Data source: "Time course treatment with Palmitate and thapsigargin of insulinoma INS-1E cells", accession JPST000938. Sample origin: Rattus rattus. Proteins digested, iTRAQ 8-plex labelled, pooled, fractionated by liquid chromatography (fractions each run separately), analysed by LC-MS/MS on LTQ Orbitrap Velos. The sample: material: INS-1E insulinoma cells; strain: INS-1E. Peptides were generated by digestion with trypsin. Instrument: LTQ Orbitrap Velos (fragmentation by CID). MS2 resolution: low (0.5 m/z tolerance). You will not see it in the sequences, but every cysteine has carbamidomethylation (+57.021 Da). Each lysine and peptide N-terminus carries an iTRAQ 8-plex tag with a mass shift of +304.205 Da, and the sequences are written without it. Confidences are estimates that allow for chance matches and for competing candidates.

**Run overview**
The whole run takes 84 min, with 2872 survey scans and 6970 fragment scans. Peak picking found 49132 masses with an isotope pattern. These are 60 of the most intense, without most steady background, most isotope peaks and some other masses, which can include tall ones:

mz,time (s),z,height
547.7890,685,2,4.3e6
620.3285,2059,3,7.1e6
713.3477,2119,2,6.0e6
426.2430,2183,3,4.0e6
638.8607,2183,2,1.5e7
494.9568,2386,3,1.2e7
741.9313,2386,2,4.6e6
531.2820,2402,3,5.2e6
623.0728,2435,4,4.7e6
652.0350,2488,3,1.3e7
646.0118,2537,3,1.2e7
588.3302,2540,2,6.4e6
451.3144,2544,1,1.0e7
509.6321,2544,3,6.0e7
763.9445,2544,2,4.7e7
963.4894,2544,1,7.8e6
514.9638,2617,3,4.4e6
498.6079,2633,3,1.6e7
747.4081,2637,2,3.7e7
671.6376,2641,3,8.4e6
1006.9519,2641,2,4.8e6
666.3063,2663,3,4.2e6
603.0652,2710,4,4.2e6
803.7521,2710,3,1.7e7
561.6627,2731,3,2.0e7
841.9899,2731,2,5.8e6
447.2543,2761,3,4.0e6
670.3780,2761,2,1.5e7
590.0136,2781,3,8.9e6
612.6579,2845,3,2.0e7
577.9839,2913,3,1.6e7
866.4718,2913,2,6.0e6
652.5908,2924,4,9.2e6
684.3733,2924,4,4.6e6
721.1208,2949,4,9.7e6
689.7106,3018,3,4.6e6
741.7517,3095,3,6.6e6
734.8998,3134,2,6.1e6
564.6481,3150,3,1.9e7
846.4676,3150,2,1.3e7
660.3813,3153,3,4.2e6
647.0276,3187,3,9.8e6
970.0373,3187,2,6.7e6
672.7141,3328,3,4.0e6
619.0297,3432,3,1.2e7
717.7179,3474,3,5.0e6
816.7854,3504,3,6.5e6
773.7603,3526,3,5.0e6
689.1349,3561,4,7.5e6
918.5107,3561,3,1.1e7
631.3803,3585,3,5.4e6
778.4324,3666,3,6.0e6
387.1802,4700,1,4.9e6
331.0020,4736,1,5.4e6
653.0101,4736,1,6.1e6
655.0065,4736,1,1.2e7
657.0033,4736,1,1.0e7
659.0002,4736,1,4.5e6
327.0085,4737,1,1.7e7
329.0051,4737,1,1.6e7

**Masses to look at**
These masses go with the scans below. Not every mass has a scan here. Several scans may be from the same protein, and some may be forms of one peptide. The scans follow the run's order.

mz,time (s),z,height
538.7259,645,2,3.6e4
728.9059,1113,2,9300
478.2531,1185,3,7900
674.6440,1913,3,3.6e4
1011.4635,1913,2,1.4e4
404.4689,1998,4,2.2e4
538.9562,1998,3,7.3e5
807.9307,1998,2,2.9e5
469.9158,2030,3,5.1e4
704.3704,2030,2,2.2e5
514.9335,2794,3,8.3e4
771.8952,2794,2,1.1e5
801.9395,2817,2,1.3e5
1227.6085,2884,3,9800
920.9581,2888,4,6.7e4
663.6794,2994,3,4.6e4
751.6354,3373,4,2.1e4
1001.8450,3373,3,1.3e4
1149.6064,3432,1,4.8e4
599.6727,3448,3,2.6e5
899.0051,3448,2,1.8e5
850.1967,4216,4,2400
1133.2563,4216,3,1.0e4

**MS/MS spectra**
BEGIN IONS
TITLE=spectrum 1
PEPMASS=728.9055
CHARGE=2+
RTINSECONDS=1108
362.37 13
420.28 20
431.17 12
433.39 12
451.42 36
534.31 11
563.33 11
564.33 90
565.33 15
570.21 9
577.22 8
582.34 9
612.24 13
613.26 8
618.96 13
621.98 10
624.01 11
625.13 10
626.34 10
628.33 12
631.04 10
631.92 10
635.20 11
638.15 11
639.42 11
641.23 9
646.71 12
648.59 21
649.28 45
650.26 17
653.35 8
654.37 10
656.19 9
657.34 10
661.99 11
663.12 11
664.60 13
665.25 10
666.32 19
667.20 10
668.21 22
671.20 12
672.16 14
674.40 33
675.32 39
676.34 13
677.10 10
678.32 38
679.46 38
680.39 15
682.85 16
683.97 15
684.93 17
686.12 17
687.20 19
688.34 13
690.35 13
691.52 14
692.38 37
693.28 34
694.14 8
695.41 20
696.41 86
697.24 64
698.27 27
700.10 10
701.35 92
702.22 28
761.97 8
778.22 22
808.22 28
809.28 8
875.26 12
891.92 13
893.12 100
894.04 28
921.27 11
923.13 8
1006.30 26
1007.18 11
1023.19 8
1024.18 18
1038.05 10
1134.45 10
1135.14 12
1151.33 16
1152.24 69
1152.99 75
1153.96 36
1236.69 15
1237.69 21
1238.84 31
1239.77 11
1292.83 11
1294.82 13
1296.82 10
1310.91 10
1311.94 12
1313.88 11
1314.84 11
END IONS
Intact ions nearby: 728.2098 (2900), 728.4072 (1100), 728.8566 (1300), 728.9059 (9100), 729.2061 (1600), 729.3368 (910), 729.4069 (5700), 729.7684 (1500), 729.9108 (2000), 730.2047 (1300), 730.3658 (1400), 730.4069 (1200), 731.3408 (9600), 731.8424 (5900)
Candidates, best first:
1. GATDEDIK, confident, 99%
Source protein: DnaJ (Hsp40) homolog, subfamily B, member 4 (Dnajb4, A0A9K3Y755, Rattus norvegicus)
What each peak is: 893.12: b_6; 564.33: y_2; 649.28: b_4; 451.42: y_1; 894.04: b_6 isotope; 808.22: y_4; 1006.30: b_7; 778.22: b_5; 650.26: b_4 isotope; 565.33: y_2 isotope; 875.26: b_6-H2O; 1007.18: b_7 isotope; 534.31: b_3; 809.28: y_4 isotope; 923.13: y_5

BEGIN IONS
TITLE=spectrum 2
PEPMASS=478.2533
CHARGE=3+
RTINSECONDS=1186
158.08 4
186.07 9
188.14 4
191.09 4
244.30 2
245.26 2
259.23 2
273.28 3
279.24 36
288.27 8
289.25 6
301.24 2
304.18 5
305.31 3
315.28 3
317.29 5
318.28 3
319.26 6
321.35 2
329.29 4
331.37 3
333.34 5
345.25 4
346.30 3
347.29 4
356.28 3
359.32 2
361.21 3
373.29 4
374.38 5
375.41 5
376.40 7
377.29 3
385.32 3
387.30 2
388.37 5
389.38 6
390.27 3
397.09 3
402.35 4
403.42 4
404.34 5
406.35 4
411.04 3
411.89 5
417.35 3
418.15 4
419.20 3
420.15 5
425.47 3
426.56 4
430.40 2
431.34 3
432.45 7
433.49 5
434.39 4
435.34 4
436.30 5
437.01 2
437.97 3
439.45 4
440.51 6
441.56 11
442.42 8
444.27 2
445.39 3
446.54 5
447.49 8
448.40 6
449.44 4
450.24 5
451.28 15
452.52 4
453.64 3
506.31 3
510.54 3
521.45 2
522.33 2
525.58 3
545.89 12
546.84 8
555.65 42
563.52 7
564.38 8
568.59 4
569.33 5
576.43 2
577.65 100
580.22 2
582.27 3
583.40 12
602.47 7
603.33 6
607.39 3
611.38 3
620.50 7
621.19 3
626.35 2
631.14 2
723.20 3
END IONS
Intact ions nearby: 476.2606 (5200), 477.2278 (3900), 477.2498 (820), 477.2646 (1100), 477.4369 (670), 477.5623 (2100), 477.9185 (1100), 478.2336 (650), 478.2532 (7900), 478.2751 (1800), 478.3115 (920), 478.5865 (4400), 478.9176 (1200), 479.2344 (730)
Candidates, best first: none found

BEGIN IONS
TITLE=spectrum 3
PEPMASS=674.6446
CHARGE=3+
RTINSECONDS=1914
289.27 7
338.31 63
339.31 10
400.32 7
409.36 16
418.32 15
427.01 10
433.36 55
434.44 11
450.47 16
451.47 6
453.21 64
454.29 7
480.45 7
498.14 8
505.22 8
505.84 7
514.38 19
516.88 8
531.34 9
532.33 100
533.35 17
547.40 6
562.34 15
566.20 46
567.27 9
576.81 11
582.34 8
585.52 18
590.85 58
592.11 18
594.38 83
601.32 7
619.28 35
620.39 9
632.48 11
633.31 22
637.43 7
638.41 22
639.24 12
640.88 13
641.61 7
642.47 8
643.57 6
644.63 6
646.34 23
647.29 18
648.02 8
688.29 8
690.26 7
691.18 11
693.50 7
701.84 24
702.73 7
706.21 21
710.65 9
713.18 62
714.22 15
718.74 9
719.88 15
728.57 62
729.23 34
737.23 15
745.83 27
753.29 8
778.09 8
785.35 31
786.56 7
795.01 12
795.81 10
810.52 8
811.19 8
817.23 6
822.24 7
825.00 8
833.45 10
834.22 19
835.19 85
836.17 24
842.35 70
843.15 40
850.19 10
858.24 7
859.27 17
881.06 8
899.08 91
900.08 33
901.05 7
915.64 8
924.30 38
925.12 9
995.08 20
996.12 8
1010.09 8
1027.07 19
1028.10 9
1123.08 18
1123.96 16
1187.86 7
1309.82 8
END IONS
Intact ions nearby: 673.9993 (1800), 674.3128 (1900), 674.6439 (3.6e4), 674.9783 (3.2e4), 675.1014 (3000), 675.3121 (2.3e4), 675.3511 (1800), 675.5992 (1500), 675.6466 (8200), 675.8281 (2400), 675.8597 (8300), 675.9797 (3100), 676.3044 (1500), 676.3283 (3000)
Candidates, best first:
1. QVSSECQGEM[Oxidation]LDYR, confident, 99%
Source protein: Golgi apparatus protein 1 (Glg1, Q62638, Rattus norvegicus)
What each peak is: 532.33: b_2; 899.08: y_7; 835.19: b_5; 594.38: y_9 2+; 842.35: y_6; 453.21: y_3; 338.31: y_2; 713.18: y_5; 728.57: b_10 2+; 590.85: b_8 2+; 433.36: b_1; 566.20: y_4; 843.15: y_6 isotope; 924.30: b_13 2+; 619.28: b_3; 900.08: y_7 isotope; 785.35: b_11 2+; 745.83: y_12 2+; 836.17: b_5 isotope; 646.34: b_9-H2O 2+; 706.21: b_4; 514.38: y_8 2+ or b_2-H2O; 533.35: b_2 isotope; 450.47: y_7 2+; 714.22: y_5 isotope; 562.34: b_7 2+; 719.88: b_10-H2O 2+; 434.44: b_1 isotope; 567.27: y_4 isotope; 620.39: b_3 isotope; 688.29: b_4-H2O; 505.22: y_8-H2O 2+; 454.29: y_3 isotope; 601.32: b_3-H2O

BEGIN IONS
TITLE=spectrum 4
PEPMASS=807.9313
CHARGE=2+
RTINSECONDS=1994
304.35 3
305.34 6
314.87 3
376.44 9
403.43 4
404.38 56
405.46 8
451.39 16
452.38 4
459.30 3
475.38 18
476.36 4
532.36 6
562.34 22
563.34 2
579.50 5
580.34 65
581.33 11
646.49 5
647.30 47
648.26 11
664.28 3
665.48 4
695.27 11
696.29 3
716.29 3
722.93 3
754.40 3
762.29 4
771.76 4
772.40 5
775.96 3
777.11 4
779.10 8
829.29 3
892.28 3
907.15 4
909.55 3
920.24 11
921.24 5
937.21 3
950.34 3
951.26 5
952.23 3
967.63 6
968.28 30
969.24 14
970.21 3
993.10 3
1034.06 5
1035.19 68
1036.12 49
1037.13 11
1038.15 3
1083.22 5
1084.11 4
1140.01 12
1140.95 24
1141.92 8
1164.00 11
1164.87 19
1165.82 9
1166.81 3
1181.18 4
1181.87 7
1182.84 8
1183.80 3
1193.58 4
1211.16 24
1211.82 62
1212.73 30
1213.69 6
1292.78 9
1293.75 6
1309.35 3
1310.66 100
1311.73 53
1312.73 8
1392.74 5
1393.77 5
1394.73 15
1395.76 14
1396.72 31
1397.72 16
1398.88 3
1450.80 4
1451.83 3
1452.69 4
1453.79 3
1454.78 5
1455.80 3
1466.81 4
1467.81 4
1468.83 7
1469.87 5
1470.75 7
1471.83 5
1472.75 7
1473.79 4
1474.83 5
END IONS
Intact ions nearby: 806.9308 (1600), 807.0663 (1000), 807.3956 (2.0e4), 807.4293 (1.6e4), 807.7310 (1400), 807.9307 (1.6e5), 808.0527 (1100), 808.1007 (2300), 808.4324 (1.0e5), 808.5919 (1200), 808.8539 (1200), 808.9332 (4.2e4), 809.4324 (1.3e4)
Candidates, best first:
1. VAGDCLDEK, confident, 99%
Source protein: Leucine-rich repeat-containing protein 59 (Lrrc59, Q5RJR8, Rattus norvegicus)
What each peak is: 580.34: y_2; 1211.82: y_8; 404.38: b_1; 647.30: b_4; 1212.73: y_8 isotope; 968.28: y_5; 562.34: y_2-H2O; 475.38: b_2; 451.39: y_1; 969.24: y_5 isotope; 648.26: b_4 isotope; 920.24: b_6; 695.27: y_3; 581.33: y_2 isotope; 376.44: a_1; 405.46: b_1 isotope; 532.36: b_3; 921.24: b_6 isotope; 1193.58: y_8-H2O; 452.38: y_1 isotope; 476.36: b_2 isotope; 696.29: y_3 isotope

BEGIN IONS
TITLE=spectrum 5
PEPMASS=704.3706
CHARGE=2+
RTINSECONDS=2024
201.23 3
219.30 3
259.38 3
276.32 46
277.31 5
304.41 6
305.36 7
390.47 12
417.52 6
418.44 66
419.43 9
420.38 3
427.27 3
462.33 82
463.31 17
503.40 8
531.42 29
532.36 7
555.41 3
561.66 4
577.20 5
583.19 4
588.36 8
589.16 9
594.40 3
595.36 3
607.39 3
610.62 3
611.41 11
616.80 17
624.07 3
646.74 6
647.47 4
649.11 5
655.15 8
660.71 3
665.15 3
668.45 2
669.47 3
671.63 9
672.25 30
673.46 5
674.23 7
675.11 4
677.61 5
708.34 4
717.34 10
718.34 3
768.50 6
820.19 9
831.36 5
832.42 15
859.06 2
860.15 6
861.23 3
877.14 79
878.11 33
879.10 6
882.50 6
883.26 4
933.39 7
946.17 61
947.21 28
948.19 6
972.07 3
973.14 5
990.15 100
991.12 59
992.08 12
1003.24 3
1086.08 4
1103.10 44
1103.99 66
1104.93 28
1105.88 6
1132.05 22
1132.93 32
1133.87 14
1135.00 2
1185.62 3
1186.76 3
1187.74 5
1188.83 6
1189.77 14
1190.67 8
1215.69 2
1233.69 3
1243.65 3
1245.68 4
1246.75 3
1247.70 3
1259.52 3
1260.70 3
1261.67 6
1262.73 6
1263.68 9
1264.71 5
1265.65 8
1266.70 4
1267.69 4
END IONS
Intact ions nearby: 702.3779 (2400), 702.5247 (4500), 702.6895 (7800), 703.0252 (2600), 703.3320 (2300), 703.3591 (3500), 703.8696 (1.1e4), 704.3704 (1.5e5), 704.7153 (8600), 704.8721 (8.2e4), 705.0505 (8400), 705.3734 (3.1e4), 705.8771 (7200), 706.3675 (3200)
Candidates, best first:
1. LLGENDGETR, confident, 99%
Source protein: E3 ubiquitin-protein ligase HERC2 (Herc2, A0A0G2JUC9, Rattus norvegicus)
What each peak is: 990.15: y_9; 462.33: y_4; 877.14: y_8; 418.44: b_1; 991.12: y_9 isotope; 276.32: y_2; 878.11: y_8 isotope; 531.42: b_2; 463.31: y_4 isotope; 390.47: a_1; 717.34: b_4; 419.43: b_1 isotope; 820.19: y_7; 503.40: a_2; 588.36: b_3; 532.36: b_2 isotope; 577.20: y_5; 718.34: b_4 isotope; 1233.69: b_9; 1215.69: b_9-H2O

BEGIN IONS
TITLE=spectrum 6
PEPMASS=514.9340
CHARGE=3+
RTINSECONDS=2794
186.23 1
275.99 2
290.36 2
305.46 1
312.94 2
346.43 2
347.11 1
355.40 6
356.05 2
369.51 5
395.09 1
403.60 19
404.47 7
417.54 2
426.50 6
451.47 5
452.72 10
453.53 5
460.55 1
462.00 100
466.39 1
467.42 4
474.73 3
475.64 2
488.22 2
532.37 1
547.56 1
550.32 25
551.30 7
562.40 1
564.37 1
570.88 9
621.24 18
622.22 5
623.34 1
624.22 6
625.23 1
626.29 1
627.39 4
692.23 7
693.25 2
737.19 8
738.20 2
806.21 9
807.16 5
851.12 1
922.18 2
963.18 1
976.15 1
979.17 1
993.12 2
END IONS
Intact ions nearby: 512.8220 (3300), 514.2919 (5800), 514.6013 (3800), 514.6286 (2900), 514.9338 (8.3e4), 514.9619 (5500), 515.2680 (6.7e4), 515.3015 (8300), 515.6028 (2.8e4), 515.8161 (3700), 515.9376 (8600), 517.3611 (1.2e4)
Candidates, best first:
1. M[Oxidation]DGINAAFLDR, confident, 99%
Source protein: Endonuclease/exonuclease/phosphatase family domain-containing protein 1 (Eepd1, Q5XI74, Rattus norvegicus)
What each peak is: 462.00: b_6 2+; 550.32: y_4; 403.60: y_7 2+; 621.24: y_5; 452.72: b_6-H2O 2+; 570.88: b_8 2+; 806.21: y_7; 737.19: b_4; 692.23: y_6; 551.30: y_4 isotope; 624.22: b_3; 622.22: y_5 isotope; 807.16: y_7 isotope; 627.39: b_9 2+; 738.20: b_4 isotope; 693.25: y_6 isotope; 625.23: b_3 isotope

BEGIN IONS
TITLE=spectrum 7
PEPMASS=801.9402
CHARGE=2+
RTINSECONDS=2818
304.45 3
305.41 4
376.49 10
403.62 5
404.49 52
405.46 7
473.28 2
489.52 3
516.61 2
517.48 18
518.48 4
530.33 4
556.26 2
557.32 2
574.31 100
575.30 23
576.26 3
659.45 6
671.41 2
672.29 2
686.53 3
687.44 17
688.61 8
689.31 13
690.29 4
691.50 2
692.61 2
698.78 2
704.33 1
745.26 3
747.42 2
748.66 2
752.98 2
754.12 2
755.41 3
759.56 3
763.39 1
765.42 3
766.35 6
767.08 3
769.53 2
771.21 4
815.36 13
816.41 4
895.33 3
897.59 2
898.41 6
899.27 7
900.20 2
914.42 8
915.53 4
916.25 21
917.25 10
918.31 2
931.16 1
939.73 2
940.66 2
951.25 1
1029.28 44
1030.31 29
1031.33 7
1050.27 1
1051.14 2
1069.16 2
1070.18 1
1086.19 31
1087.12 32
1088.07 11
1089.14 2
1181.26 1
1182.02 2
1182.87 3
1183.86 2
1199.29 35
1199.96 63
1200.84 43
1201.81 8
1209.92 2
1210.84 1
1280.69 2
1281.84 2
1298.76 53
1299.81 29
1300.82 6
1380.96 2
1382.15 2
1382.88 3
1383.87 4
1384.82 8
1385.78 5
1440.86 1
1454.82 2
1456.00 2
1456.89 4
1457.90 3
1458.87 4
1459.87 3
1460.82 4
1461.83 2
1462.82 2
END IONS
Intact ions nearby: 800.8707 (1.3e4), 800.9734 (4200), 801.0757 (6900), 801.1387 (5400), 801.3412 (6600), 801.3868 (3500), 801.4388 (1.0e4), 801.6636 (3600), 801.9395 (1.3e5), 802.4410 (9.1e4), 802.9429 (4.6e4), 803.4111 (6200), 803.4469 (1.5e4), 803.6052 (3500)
Candidates, best first:
1. VLGIQVDTD[Dehydrated]GSGR, leaning, 70%
2. VLGIQVDT[Dehydrated]DGSGR, doubtful, 15%
3. anything else, doubtful, 15%
Source protein: DNA replication licensing factor MCM5 (Mcm5, A0ABK0M285, Rattus norvegicus)
What each peak is for the leading candidate: 574.31: y_6 or b_3; 404.49: b_1; 1029.28: y_10; 1199.29: y_12; 1086.19: y_11; 1030.31: y_10 isotope; 916.25: y_9; 517.48: b_2; 687.44: b_4; 689.31: y_7; 815.36: b_5; 917.25: y_9 isotope; 914.42: b_6; 688.61: b_4 isotope; 899.27: y_9-NH3; 405.46: b_1 isotope; 898.41: y_9-H2O; 659.45: a_4; 915.53: b_6 isotope; 690.29: y_7 isotope; 816.41: b_5 isotope; 771.21: y_8-NH3; 518.48: b_2 isotope; 672.29: y_7-NH3; 473.28: y_5; 900.20: y_9-NH3 isotope

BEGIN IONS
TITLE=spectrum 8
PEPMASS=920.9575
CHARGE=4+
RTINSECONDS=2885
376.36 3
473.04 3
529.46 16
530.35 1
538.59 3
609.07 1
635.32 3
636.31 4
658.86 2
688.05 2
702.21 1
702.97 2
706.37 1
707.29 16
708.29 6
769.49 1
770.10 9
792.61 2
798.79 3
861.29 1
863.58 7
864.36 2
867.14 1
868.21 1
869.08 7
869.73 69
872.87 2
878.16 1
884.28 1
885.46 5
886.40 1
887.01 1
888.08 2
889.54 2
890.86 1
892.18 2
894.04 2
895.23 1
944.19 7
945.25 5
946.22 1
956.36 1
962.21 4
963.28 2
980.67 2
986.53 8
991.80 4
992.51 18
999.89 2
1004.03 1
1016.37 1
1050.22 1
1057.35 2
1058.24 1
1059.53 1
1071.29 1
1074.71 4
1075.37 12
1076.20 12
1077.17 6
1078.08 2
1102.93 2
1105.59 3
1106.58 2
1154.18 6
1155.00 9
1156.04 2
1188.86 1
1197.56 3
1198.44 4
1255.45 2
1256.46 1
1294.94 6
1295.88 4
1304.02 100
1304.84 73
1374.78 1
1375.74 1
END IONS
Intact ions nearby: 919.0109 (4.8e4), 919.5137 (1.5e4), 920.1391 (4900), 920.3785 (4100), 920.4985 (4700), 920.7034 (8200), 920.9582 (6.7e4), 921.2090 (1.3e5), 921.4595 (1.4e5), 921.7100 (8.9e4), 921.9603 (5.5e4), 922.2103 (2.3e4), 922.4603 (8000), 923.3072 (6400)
Candidates, best first:
1. APYAPGTLPDSPPDSGSEAYSPQQVNDPHLLR, confident, 99%
Source protein: Myelin regulatory factor (Myrf, A0A8I6AIU7, Rattus norvegicus)
What each peak is: 1304.02: y_24 2+; 869.73: y_24 3+; 992.51: y_28 3+; 707.29: b_4; 529.46: b_8-H2O 2+; 1075.37: b_8; 770.10: y_21 3+; 986.53: y_28-NH3 3+ or y_28-H2O 3+; 1154.18: y_21 2+; 708.29: b_4 isotope; 636.31: b_3; 376.36: b_1; 635.32: y_5; 1105.59: y_20 2+; 1197.56: y_22 2+; 798.79: y_22 3+

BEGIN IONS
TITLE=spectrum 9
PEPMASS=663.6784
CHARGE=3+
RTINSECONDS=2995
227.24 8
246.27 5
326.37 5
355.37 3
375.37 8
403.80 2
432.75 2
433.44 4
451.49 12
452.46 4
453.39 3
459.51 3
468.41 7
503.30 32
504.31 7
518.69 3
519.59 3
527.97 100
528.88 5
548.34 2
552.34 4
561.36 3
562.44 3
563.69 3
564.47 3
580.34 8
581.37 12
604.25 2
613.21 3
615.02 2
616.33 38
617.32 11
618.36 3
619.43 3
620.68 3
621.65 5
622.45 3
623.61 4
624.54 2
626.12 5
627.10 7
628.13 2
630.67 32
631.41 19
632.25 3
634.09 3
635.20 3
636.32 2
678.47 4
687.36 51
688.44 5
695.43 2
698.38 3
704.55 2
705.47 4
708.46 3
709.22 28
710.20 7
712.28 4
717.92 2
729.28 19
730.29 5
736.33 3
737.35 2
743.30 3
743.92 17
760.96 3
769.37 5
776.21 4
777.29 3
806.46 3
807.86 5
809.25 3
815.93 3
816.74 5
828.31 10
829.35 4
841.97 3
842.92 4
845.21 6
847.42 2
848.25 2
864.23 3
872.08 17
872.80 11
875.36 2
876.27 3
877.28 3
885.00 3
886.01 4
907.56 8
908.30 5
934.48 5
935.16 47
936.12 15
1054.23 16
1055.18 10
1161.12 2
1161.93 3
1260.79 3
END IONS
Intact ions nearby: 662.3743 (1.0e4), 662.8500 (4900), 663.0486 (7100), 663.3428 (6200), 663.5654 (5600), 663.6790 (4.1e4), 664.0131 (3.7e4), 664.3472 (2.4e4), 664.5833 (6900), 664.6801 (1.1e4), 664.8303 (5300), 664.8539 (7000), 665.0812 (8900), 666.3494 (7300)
Candidates, best first:
1. GAM[Oxidation]EPEPEVLLQEAR, confident, 99%
Source protein: Cytokine receptor-like factor 3 (rCG_33080, A6HHA1, Rattus norvegicus)
What each peak is: 527.97: y_9 2+; 687.36: b_10 2+; 935.16: b_6; 616.33: y_5; 503.30: y_4; 630.67: b_9 2+; 709.22: b_4; 729.28: y_6; 743.92: b_11 2+; 872.08: b_13 2+; 1054.23: y_9; 936.12: b_6 isotope; 581.37: b_8 2+; 617.32: y_5 isotope; 828.31: y_7; 1055.18: y_9 isotope; 580.34: b_3; 710.20: b_4 isotope; 504.31: y_4 isotope; 730.29: y_6 isotope; 829.35: y_7 isotope

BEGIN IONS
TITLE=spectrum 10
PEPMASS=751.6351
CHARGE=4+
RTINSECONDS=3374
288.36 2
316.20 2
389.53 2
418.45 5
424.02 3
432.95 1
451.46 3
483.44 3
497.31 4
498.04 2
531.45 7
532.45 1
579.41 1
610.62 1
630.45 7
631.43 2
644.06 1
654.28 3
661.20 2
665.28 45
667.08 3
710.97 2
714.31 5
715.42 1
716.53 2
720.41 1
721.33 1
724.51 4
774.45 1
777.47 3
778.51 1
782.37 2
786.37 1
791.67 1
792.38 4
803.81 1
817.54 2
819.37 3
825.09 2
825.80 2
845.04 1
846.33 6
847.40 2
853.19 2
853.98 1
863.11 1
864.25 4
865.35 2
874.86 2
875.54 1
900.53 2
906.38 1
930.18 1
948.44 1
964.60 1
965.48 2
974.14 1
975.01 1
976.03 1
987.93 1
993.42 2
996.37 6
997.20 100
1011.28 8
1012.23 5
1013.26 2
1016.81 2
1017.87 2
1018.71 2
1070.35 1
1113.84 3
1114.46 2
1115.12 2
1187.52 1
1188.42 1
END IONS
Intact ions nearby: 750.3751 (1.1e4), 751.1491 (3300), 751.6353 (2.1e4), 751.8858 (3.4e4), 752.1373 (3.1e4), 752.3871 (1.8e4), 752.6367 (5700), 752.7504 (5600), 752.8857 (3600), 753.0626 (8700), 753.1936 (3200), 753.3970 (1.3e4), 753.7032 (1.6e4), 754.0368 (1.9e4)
Candidates, best first:
1. IIVM[Oxidation]SFPM[Oxidation]DSVDIGFRNQVDDIR, confident, 99%
Source protein: Auxilin (Dnajc6, A0A8I6AMT9, Rattus norvegicus)
What each peak is: 997.20: y_17 2+; 665.28: y_17 3+; 630.45: b_3; 531.45: b_2; 418.45: b_1; 724.51: y_12 2+; 777.47: b_4; 667.08: y_11 2+; 817.54: y_14 2+; 288.36: y_2; 631.43: b_3 isotope; 532.45: b_2 isotope; 778.51: b_4 isotope

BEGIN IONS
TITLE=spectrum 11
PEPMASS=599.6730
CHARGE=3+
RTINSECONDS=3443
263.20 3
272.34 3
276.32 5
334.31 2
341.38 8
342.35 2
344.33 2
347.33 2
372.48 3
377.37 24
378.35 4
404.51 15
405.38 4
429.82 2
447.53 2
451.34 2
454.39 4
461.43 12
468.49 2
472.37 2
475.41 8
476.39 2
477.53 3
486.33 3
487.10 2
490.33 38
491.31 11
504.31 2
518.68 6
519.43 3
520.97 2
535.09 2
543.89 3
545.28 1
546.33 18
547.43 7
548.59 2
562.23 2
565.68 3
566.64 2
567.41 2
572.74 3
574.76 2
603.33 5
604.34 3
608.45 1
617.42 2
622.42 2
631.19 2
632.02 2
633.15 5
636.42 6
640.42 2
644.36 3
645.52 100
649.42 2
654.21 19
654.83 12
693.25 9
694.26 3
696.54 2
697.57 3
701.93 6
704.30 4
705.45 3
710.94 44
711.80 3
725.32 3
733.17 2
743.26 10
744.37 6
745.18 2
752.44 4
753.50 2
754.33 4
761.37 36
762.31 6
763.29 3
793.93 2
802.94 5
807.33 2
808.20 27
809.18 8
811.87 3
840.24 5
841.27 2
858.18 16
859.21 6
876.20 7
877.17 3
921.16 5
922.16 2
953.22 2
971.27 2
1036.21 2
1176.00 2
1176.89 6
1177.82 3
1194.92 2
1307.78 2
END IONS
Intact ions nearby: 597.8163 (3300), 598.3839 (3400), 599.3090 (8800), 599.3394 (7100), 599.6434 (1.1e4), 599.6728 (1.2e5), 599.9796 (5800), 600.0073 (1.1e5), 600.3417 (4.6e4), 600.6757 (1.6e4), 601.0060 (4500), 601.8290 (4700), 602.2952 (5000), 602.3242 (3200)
Candidates, best first:
1. VAAFDLDGTLITTR, confident, 99%
Source protein: Polynucleotide kinase 3'-phosphatase (Pnkp, A0A0G2JUH4, Rattus norvegicus)
What each peak is: 645.52: b_10-H2O 2+; 710.94: b_11 2+; 490.33: y_4; 761.37: y_7 or b_12 2+; 808.20: b_5; 377.37: y_3; 654.21: b_10 2+; 546.33: b_3; 404.51: b_1 or b_5 2+; 461.43: b_6 2+; 491.31: y_4 isotope; 693.25: b_4; 809.18: b_5 isotope; 475.41: b_2; 603.33: y_5; 704.30: y_6; 378.35: y_3 isotope; 697.57: y_13 2+; 694.26: b_4 isotope; 476.39: b_2 isotope

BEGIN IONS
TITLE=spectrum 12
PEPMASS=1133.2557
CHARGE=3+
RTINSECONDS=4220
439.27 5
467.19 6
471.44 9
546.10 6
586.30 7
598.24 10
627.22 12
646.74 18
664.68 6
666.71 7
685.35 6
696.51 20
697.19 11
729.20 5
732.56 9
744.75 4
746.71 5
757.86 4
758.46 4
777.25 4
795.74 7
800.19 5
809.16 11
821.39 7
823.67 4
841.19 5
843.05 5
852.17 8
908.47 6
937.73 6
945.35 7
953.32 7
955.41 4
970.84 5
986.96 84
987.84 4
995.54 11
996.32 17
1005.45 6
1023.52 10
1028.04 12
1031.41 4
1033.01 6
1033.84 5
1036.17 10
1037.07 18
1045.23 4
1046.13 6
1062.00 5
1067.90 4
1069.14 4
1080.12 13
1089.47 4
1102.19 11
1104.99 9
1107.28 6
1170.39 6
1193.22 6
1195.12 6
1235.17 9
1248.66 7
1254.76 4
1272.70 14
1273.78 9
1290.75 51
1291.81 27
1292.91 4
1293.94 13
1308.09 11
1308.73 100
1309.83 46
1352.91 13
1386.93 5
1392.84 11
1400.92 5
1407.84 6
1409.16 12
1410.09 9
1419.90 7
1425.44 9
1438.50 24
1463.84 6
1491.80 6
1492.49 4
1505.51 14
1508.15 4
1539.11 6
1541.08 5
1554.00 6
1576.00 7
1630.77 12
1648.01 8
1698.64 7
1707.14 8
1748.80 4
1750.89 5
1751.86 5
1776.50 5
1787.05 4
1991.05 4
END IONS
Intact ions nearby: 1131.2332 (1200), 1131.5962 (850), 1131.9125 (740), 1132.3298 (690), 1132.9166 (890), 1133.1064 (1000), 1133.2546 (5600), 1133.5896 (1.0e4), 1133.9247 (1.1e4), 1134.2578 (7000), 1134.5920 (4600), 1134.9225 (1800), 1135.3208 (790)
Candidates, best first:
1. LQQYENLVVALAENTVPNSSDYQQLTR, fairly confident, 90%
Source protein: Rho guanine nucleotide exchange factor 39 (Arhgef39, F7FNF5, Rattus norvegicus)
What each peak is: 1308.73: y_11; 986.96: b_15-H2O 2+; 1290.75: y_11-H2O; 1309.83: y_11 isotope; 1291.81: y_11-H2O isotope; 696.51: b_9 2+; 1037.07: b_16-H2O 2+ or b_16-NH3 2+; 996.32: b_15 2+; 1505.51: b_24 2+; 627.22: y_5-H2O; 1576.00: b_11; 1407.84: y_12; 1991.05: b_15

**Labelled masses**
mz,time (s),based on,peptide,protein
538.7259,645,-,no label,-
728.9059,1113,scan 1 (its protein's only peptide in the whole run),GATDEDIK,Dnajb4 (rests on one peptide)
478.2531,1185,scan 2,no label,-
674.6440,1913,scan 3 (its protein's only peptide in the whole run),QVSSECQGEM[Oxidation]LDYR,Glg1 (rests on one peptide)
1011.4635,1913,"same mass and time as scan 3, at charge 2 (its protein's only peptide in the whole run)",QVSSECQGEM[Oxidation]LDYR,Glg1 (rests on one peptide)
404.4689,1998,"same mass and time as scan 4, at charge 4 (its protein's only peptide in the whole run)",VAGDCLDEK,Lrrc59 (rests on one peptide)
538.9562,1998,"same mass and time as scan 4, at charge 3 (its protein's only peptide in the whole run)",VAGDCLDEK,Lrrc59 (rests on one peptide)
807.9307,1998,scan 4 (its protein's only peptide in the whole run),VAGDCLDEK,Lrrc59 (rests on one peptide)
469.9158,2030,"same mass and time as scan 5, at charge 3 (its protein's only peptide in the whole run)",LLGENDGETR,Herc2 (rests on one peptide)
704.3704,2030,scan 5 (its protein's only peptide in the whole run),LLGENDGETR,Herc2 (rests on one peptide)
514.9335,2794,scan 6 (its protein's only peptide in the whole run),M[Oxidation]DGINAAFLDR,Eepd1 (rests on one peptide)
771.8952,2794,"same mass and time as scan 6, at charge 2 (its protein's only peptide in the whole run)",M[Oxidation]DGINAAFLDR,Eepd1 (rests on one peptide)
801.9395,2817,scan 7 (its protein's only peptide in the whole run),VLGIQVDTD[Dehydrated]GSGR (site uncertain),Mcm5 (rests on one peptide)
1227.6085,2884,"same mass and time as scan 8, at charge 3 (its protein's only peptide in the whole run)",APYAPGTLPDSPPDSGSEAYSPQQVNDPHLLR,Myrf (rests on one peptide)
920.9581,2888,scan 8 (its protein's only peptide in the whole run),APYAPGTLPDSPPDSGSEAYSPQQVNDPHLLR,Myrf (rests on one peptide)
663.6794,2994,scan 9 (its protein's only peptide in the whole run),GAM[Oxidation]EPEPEVLLQEAR,Cytokine receptor-like factor 3 (A6HHA1) (rests on one peptide)
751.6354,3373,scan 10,IIVM[Oxidation]SFPM[Oxidation]DSVDIGFRNQVDDIR,Dnajc6
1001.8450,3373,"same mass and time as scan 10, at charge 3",IIVM[Oxidation]SFPM[Oxidation]DSVDIGFRNQVDDIR,Dnajc6
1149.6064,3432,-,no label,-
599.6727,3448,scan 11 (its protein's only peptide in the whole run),VAAFDLDGTLITTR,Pnkp (rests on one peptide)
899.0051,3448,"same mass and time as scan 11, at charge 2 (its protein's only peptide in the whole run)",VAAFDLDGTLITTR,Pnkp (rests on one peptide)
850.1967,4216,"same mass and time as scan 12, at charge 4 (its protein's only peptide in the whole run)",LQQYENLVVALAENTVPNSSDYQQLTR,Arhgef39 (rests on one peptide)
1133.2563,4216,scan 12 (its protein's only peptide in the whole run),LQQYENLVVALAENTVPNSSDYQQLTR,Arhgef39 (rests on one peptide)